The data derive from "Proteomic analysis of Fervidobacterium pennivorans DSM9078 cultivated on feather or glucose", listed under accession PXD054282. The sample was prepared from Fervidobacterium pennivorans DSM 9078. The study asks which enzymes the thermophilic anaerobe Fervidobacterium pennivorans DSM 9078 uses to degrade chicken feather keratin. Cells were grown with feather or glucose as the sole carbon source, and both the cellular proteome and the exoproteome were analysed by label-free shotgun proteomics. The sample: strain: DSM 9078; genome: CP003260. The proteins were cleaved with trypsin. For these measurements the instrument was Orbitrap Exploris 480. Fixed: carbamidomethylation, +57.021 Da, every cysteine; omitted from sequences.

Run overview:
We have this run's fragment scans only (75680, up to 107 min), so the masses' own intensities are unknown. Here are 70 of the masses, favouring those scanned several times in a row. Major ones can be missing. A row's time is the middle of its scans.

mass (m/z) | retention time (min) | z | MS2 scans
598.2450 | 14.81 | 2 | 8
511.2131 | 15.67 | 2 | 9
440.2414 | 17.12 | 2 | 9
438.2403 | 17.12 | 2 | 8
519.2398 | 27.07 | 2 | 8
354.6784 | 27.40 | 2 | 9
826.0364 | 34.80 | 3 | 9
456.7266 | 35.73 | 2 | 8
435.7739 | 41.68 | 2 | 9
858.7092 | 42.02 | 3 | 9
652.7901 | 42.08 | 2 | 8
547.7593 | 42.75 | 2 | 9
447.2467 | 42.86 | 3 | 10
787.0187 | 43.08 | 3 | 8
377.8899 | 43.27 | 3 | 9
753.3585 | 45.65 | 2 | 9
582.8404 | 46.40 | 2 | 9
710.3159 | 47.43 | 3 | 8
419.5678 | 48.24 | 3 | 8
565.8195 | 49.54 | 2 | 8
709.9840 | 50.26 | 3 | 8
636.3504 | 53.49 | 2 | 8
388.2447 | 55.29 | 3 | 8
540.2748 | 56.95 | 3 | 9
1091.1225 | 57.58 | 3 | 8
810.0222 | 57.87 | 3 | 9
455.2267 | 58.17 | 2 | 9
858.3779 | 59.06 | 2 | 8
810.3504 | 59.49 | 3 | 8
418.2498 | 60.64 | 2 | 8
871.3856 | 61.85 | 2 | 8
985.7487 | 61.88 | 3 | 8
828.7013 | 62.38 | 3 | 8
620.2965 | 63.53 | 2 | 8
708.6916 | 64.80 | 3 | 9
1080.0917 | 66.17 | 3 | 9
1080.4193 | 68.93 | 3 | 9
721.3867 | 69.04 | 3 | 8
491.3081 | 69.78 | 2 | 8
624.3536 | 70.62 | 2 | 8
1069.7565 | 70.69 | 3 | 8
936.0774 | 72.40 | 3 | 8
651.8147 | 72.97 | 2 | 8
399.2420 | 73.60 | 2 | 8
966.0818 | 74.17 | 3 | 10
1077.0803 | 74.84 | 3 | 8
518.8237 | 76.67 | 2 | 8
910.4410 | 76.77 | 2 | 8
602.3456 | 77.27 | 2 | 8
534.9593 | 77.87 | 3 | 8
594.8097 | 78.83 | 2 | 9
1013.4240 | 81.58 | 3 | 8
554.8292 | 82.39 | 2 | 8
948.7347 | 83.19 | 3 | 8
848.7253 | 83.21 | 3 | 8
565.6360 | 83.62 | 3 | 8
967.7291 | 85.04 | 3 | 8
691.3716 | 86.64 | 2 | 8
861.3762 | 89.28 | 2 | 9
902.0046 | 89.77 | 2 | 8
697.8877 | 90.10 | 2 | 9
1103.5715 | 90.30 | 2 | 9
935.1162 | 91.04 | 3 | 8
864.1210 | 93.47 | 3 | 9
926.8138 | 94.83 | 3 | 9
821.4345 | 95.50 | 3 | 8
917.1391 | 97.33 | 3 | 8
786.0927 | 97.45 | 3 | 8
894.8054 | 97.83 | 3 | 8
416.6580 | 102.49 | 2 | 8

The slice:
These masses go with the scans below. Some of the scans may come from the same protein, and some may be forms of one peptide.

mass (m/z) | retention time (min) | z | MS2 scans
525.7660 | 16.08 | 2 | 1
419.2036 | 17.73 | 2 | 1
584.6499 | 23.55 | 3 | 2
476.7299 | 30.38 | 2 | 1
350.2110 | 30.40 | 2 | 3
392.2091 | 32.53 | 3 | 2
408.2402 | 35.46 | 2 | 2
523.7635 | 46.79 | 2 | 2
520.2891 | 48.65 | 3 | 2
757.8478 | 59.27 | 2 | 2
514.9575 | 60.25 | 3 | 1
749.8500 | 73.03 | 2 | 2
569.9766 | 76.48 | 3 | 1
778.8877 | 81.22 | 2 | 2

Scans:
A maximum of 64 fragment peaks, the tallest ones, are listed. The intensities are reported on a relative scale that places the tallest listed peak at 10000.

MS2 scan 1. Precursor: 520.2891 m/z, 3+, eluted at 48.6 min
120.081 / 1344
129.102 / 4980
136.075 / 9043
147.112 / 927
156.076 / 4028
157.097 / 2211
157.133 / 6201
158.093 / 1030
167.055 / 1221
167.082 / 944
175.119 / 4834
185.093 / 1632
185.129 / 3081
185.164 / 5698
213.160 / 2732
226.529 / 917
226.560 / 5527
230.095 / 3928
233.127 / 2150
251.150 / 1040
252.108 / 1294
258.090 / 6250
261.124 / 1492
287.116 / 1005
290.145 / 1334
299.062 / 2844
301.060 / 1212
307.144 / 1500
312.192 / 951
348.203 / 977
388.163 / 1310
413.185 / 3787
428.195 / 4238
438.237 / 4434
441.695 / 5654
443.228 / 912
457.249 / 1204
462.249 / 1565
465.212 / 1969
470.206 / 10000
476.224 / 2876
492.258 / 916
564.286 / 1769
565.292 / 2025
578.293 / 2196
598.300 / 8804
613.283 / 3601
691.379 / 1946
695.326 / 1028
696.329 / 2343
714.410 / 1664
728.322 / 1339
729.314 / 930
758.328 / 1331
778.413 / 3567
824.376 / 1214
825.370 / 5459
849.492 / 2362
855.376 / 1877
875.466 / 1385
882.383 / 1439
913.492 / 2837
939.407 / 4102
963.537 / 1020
First choice: LAPLHNPPNIM[+15.9949]GIR 55%
Assignments:
y1 175.119
y4 492.258
y8 913.492
y8^2+ 457.249
b2 185.129
y1-NH3 158.093
y8-CH4SO 849.492
y9-CH4SO 963.537
a2 157.133

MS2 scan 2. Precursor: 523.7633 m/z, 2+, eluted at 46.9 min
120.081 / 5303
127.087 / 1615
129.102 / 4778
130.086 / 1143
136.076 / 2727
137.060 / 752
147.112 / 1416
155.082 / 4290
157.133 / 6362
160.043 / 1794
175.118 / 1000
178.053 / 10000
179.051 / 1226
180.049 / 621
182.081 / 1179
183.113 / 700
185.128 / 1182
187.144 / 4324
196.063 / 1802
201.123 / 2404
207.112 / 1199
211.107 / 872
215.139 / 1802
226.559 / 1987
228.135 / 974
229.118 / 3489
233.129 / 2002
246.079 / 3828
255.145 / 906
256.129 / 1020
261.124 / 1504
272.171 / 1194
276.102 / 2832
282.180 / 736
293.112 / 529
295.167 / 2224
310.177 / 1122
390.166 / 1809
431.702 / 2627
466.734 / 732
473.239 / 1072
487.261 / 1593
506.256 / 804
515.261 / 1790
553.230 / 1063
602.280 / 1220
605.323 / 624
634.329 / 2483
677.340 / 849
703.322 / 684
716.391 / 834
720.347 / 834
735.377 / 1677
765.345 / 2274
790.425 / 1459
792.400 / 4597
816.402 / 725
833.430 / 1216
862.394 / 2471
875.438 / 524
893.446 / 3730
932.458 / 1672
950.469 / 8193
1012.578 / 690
First choice: AIPYEYYK 90%
Assignments:
y1 147.112
y2 310.177
y3 473.239
y4 602.280
y5 765.345
y6 862.394
y6^2+ 431.702
b2 185.128
b3 282.180
y1-H2O 129.102
y1-NH3 130.086
a2 157.133
Imm-Y 136.076

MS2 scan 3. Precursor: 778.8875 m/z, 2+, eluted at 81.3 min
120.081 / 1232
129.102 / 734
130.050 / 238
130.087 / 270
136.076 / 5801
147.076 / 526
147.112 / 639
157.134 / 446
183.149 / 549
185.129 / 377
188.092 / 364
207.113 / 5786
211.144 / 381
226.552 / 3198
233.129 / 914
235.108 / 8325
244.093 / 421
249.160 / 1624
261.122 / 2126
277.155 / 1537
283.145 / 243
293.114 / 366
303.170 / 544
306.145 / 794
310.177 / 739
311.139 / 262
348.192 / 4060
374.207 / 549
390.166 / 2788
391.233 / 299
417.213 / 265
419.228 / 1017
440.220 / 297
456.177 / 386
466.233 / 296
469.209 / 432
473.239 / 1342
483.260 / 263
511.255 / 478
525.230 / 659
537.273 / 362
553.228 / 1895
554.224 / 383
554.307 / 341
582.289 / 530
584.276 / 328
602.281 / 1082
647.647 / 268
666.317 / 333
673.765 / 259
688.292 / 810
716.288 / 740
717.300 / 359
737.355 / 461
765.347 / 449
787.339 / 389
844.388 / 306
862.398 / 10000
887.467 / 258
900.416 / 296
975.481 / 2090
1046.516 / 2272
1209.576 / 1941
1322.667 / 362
Relative to scan 2, the neutral mass is about 510.25 Da heavier. Shared peaks include scan 2's y1, y2, y3, y4, y5 and y6.
First choice: AYLYAIPYEYYK 99%
Assignments:
y1 147.112
y2 310.177
y3 473.239
y4 602.281
y5 765.347
y6 862.398
y7 975.481
y8 1046.516
y9 1209.576
y10 1322.667
b2 235.108
b3 348.192
b4 511.255
b5 582.289
y1-H2O 129.102
y1-NH3 130.087
y4-H2O 584.276
y6-H2O 844.388
a2 207.113
a4 483.260
internal AI-CO 157.134
internal IP-CO 183.149
internal AI 185.129
internal IP 211.144
internal PY-CO 233.129
internal YL-CO 249.160
internal PY 261.122
internal YL 277.155
internal YE 293.114
internal IPY 374.207
internal PYE 390.166
internal YLY 440.220
internal YEY 456.177
internal PYEY 553.228
internal PYEYY 716.288
Imm-Y 136.076

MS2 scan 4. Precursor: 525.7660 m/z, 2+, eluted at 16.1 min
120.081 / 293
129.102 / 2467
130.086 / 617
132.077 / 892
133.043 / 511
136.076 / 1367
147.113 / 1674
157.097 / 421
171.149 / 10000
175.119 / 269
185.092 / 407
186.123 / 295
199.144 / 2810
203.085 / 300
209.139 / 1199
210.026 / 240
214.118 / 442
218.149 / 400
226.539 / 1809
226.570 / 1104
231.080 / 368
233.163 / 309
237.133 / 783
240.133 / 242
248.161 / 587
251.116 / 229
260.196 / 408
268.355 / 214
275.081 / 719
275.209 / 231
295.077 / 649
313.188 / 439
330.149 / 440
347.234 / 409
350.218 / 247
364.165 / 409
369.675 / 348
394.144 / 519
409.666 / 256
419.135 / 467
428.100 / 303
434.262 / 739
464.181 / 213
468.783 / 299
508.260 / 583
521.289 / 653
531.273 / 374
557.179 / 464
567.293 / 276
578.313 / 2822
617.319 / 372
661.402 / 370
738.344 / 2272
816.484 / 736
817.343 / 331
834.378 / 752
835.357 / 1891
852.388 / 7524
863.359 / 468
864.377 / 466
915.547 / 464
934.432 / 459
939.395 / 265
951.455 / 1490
First choice: VVNCGSSSIK 99%
Assignments:
y1 147.113
y2 260.196
y4 434.262
y5 521.289
y6 578.313
y7 738.344
y7^2+ 369.675
y8 852.388
y9 951.455
b2 199.144
b3 313.188
y1-H2O 129.102
y1-NH3 130.086
y8-H2O 834.378
y8-NH3 835.357
y9-NH3 934.432
a2 171.149
internal VN-CO 186.123
internal VN 214.118
internal NC 275.081
internal NCGS 419.135
Imm-C(cam) 133.043

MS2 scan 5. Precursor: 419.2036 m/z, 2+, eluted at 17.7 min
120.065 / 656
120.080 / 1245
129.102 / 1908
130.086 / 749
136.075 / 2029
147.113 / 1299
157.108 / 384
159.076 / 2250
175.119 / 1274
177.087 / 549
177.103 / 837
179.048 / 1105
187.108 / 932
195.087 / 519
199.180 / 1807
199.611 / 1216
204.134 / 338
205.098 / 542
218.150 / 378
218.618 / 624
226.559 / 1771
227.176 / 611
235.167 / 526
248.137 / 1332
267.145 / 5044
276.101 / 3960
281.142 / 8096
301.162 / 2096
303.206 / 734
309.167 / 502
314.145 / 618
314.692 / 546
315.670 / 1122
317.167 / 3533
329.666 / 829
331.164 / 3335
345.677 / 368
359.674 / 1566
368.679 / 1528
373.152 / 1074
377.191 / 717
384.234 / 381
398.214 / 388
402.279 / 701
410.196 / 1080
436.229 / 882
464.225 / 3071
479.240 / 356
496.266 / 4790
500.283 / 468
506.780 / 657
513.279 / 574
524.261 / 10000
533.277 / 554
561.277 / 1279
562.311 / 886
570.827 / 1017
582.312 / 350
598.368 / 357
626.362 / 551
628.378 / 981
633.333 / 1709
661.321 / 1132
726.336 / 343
First choice: RYGFHGT 80%
Assignments:
y1 120.065
y2 177.087
y3 314.145
b3 377.191
b4 524.261
b5 661.321
b5^2+ 331.164
b6^2+ 359.674
y2-H2O 159.076
a4 496.266
prec-H2O^2+ 410.196
Imm-F 120.080
Imm-Y 136.075

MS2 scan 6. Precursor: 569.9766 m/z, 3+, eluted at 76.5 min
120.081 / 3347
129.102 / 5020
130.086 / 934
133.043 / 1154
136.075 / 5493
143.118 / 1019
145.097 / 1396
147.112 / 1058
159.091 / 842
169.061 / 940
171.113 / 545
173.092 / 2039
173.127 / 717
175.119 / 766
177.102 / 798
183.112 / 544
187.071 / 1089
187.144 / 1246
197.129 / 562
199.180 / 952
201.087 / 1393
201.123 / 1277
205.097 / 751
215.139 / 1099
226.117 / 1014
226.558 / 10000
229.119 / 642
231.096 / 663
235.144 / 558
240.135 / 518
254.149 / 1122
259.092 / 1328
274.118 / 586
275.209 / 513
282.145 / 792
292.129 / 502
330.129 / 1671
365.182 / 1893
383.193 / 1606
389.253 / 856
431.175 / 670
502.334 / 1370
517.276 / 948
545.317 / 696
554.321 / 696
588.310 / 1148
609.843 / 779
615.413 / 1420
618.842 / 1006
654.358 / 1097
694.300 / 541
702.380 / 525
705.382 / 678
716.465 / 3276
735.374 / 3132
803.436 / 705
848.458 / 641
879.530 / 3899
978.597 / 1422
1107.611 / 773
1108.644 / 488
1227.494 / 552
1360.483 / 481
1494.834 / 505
First choice: EGLTAEEVYTILNKK 99%
Assignments:
y1 147.112
y2 275.209
y3 389.253
y4 502.334
y5 615.413
y6 716.465
y7 879.530
y8 978.597
y9^2+ 554.321
y10^2+ 618.842
y11^2+ 654.358
b2 187.071
y1-H2O 129.102
y1-NH3 130.086
y9-H2O^2+ 545.317
y10-H2O^2+ 609.843
b2-H2O 169.061
b3-H2O 282.145
b4-H2O 383.193
internal AEE 330.129
internal TAEE 431.175
Imm-Y 136.075

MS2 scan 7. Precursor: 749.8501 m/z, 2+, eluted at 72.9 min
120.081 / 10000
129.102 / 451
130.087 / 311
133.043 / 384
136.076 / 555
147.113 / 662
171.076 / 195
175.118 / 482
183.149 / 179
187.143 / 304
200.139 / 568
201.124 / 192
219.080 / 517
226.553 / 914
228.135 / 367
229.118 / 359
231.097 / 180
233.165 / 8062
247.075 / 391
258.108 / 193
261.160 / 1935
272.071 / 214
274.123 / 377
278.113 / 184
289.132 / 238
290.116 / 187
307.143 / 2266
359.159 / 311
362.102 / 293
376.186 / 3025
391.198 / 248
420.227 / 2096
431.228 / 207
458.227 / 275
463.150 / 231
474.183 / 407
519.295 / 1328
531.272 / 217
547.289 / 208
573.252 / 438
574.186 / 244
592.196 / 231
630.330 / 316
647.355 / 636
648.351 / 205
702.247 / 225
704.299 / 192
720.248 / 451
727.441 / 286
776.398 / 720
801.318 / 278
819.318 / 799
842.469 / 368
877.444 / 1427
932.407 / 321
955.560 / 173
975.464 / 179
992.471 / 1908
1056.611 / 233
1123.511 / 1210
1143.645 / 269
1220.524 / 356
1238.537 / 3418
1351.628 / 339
First choice: FLDMDTEQVLCK 99%
Assignments:
y1 147.113
y2 307.143
y3 420.227
y4 519.295
y5 647.355
y6 776.398
y7 877.444
y8 992.471
y9 1123.511
y10 1238.537
y11 1351.628
b2 261.160
b3 376.186
y1-H2O 129.102
y1-NH3 130.087
y2-H2O 289.132
y2-NH3 290.116
y5-NH3 630.330
y10-H2O 1220.524
a2 233.165
internal QV-CO 200.139
internal LD-CO 201.124
internal DM-CO 219.080
internal QV 228.135
internal LD 229.118
internal TE 231.097
internal DM 247.075
internal EQ 258.108
internal LC 274.123
internal TEQ 359.159
internal DMD 362.102
internal TEQV 458.227
internal DMDT 463.150
internal DTEQ 474.183
Imm-F 120.081
Imm-C(cam) 133.043

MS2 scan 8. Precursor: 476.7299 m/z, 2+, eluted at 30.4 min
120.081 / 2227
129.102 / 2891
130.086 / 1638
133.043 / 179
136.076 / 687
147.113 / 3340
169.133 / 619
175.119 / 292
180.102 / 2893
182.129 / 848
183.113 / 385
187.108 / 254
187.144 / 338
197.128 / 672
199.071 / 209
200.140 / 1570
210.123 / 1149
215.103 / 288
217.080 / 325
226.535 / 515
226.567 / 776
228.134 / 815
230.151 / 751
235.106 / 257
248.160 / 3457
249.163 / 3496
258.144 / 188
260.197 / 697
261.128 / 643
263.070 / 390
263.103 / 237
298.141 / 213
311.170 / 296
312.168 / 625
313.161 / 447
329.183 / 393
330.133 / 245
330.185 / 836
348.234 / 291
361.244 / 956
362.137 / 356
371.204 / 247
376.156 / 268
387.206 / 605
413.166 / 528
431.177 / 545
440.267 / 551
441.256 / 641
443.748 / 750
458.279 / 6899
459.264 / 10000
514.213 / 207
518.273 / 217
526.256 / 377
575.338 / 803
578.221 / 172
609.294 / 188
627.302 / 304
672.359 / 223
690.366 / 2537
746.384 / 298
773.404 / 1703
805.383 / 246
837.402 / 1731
First choice: FDTAFHSK 95%
Assignments:
y1 147.113
y3 371.204
y4 518.273
y6 690.366
y7 805.383
b2 263.103
y1-H2O 129.102
y1-NH3 130.086
a2 235.106
Imm-F 120.081

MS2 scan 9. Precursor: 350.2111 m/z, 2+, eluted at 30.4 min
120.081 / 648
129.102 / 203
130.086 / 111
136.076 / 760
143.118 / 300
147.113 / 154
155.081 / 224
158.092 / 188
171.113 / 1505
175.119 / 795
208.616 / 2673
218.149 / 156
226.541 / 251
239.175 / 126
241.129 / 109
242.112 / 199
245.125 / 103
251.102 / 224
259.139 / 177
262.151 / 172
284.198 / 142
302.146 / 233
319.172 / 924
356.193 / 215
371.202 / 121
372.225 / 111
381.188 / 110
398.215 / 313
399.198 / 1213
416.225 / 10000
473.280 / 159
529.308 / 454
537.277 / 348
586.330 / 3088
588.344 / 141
First choice: IGIPGSR 99%
Assignments:
y1 175.119
y2 262.151
y3 319.172
y4 416.225
y4^2+ 208.616
y5 529.308
y6 586.330
b2 171.113
b3 284.198
y1-NH3 158.092
y2-NH3 245.125
y3-NH3 302.146
y4-H2O 398.215
y4-NH3 399.198
a2 143.118
internal PG 155.081
internal PGS 242.112

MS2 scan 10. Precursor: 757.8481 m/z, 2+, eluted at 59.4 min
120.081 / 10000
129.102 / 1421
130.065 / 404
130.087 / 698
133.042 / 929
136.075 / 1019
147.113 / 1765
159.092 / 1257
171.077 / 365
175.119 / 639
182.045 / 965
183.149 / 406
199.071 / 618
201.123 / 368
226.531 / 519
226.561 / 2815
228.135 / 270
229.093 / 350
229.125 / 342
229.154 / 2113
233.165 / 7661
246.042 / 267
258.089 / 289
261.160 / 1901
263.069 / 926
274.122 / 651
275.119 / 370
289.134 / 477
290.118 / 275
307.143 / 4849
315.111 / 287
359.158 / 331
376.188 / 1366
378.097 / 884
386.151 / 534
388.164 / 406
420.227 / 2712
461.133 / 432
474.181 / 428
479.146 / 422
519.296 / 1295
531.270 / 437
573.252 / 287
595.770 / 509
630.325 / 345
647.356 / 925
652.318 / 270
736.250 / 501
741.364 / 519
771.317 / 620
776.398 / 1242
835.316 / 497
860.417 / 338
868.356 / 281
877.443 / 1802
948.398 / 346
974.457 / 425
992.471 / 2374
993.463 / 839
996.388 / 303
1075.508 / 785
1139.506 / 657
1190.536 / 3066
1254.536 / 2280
Against scan 7, this peptide measures about 16.00 Da heavier. The peaks in common include scan 7's y1, y2, y3, y4, y5, y6, y7 and y8. Shifted by that mass: scan 7's y9 to 1139.506, y10 to 1254.536.
First choice: FLDM[+15.9949]DTEQVLCK 99%
Assignments:
y1 147.113
y2 307.143
y3 420.227
y4 519.296
y5 647.356
y6 776.398
y7 877.443
y8 992.471
y9 1139.506
y10 1254.536
b2 261.160
b3 376.188
y1-H2O 129.102
y1-NH3 130.087
y2-H2O 289.134
y2-NH3 290.118
y5-NH3 630.325
y7-NH3 860.417
y8-H2O 974.457
y9-CH4SO 1075.508
b10-H2O 1190.536
a2 233.165
internal QV 228.135
internal DM[+15.9949] 263.069
internal LC 274.122
internal TEQ 359.158
internal DM[+15.9949]D 378.097
internal DTEQ 474.181
internal DM[+15.9949]DT 479.146
Imm-F 120.081
Imm-C(cam) 133.042

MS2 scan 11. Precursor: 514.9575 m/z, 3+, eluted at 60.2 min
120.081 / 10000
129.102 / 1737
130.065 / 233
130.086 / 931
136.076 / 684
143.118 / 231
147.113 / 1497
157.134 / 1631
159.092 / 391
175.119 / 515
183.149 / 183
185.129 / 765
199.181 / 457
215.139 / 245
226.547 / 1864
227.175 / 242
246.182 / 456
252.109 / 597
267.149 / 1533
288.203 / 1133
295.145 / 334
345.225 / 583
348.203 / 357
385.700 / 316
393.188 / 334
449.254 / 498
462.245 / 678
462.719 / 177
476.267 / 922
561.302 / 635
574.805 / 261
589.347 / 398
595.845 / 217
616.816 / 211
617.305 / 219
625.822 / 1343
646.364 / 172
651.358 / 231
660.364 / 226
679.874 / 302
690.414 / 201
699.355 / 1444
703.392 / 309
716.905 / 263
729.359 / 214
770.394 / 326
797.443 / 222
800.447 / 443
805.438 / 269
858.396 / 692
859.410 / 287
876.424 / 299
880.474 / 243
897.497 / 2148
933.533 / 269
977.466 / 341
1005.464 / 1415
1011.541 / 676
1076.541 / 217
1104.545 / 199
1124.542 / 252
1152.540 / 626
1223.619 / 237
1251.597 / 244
First choice: LAPLHNPPNIMGIR 99%
Assignments:
y1 175.119
y2 288.203
y3 345.225
y4 476.267
y5 589.347
y6 703.392
y7 800.447
y8 897.497
y8^2+ 449.254
y9 1011.541
y10^2+ 574.805
y12^2+ 679.874
b2 185.129
b6 646.364
y8-NH3 880.474
a2 157.134
internal PLH 348.203
internal PLHN 462.245

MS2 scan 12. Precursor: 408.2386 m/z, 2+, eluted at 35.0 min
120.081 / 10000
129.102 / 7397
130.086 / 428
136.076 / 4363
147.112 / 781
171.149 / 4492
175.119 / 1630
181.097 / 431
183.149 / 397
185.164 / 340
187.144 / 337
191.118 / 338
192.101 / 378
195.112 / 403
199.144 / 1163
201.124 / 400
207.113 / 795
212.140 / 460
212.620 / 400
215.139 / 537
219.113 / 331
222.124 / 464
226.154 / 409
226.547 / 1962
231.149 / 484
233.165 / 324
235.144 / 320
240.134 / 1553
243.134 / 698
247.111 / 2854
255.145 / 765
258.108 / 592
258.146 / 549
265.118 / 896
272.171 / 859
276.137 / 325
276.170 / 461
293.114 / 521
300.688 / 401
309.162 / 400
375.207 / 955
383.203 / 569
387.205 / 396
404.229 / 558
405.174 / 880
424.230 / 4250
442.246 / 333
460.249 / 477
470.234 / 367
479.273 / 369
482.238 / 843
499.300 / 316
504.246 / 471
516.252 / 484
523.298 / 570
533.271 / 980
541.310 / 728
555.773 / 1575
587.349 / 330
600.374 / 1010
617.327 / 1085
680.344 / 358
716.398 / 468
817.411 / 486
First choice: VVIEKPM 80%
Assignments:
y2 247.111
y3 375.207
y4 504.246
y5 617.327
y6 716.398
b2 199.144
a2 171.149

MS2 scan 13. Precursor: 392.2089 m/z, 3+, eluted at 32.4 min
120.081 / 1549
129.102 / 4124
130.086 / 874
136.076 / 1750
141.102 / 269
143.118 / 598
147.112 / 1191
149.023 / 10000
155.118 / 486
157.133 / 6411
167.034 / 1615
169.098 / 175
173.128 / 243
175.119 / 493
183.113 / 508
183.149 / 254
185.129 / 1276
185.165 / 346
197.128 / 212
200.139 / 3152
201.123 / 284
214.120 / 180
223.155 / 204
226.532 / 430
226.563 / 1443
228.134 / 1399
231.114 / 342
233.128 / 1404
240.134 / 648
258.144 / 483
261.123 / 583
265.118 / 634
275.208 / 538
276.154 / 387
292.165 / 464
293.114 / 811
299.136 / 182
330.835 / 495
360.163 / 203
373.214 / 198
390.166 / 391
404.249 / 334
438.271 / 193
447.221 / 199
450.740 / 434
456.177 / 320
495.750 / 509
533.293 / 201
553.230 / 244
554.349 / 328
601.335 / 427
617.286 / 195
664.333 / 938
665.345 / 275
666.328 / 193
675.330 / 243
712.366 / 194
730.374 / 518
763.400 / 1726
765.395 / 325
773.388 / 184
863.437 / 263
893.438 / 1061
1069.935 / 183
Compared with scan 2, the neutral mass is about 128.09 Da heavier. Recurring here: scan 2's b2 and y1. Shifted by that mass, divided by the ion's charge: scan 2's y2 to 438.271 (y3 here), y3 to 601.335 (y4 here), y4 to 730.374 (y5 here), y5 to 893.438 (y6 here), y6^2+ to 495.750 (y7^2+ here).
First choice: AIPYEYYKK 99%
Assignments:
y1 147.112
y2 275.208
y3 438.271
y4 601.335
y5 730.374
y6 893.438
y6^2+ 447.221
y7^2+ 495.750
y7^3+ 330.835
b2 185.129
y1-H2O 129.102
y1-NH3 130.086
y5-H2O 712.366
a2 157.133
internal PYE 390.166
internal YEY 456.177
internal PYEY 553.230
Imm-Y 136.076

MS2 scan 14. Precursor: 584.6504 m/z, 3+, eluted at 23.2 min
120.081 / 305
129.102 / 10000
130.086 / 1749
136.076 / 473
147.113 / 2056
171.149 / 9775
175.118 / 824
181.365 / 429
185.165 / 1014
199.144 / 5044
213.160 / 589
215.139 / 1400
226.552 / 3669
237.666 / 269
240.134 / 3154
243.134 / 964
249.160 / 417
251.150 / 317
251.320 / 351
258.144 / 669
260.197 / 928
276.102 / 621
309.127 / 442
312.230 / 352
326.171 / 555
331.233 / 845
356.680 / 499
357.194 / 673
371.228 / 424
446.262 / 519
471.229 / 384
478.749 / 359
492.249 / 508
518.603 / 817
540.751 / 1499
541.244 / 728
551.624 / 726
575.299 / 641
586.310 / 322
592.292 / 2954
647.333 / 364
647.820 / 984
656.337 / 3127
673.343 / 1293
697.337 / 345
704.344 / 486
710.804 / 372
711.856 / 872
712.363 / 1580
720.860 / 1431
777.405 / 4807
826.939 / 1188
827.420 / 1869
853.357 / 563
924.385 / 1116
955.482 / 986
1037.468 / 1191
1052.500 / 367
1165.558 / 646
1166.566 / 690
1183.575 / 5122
First choice: VVIEKPMKDHEDALK 99%
Assignments:
y1 147.113
y2 260.197
y3 331.233
y4 446.262
y5 575.299
y6 712.363
y6^2+ 356.680
y8 955.482
y10 1183.575
y10^2+ 592.292
y11^2+ 656.337
y12^2+ 720.860
y13^2+ 777.405
y13^3+ 518.603
y14^2+ 826.939
y14^3+ 551.624
b2 199.144
b3 312.230
y1-H2O 129.102
y1-NH3 130.086
y10-H2O 1165.558
y10-NH3 1166.566
y11-H2O^2+ 647.333
y11-NH3^2+ 647.820
y12-H2O^2+ 711.856
a2 171.149
internal VI-CO 185.165
internal VI 213.160
internal IE-CO 215.139
internal EK-H2O 240.134
internal IE 243.134
internal EK 258.144
internal KPM 357.194
internal IEK 371.228

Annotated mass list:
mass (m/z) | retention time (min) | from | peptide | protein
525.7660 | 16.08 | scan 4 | VVNCGSSSIK | ackA
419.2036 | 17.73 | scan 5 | RYGFHGT (uncertain) | ackA, if the peptide is right
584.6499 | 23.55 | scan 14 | VVIEKPMKDHEDALK | ackA
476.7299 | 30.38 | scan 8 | FDTAFHSK | ackA
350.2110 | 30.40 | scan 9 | IGIPGSR | ackA
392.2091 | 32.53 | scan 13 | AIPYEYYKK | ackA
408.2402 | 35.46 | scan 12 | VVIEKPM (uncertain) | ackA, if the peptide is right
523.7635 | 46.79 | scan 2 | AIPYEYYK | ackA
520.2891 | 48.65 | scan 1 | LAPLHNPPNIM[+15.9949]GIR (uncertain) | ackA, if the peptide is right
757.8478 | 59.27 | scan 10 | FLDM[+15.9949]DTEQVLCK | ackA
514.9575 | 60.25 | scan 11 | LAPLHNPPNIMGIR | ackA
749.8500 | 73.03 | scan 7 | FLDMDTEQVLCK | ackA
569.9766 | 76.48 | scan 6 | EGLTAEEVYTILNKK | ackA
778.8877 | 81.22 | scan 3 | AYLYAIPYEYYK | ackA

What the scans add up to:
- Scans 2, 3, 4, 6, 7, 8, 9, 10, 11, 13 and 14: 10 peptides of Acetate kinase (ackA, H9UAT5). These scans cover residues 5-14, 17-28, 34-40, 50-64, 118-131, 146-153, 158-170 and 256-270 of its 406 residues. Scans 1, 5 and 12 may belong here too.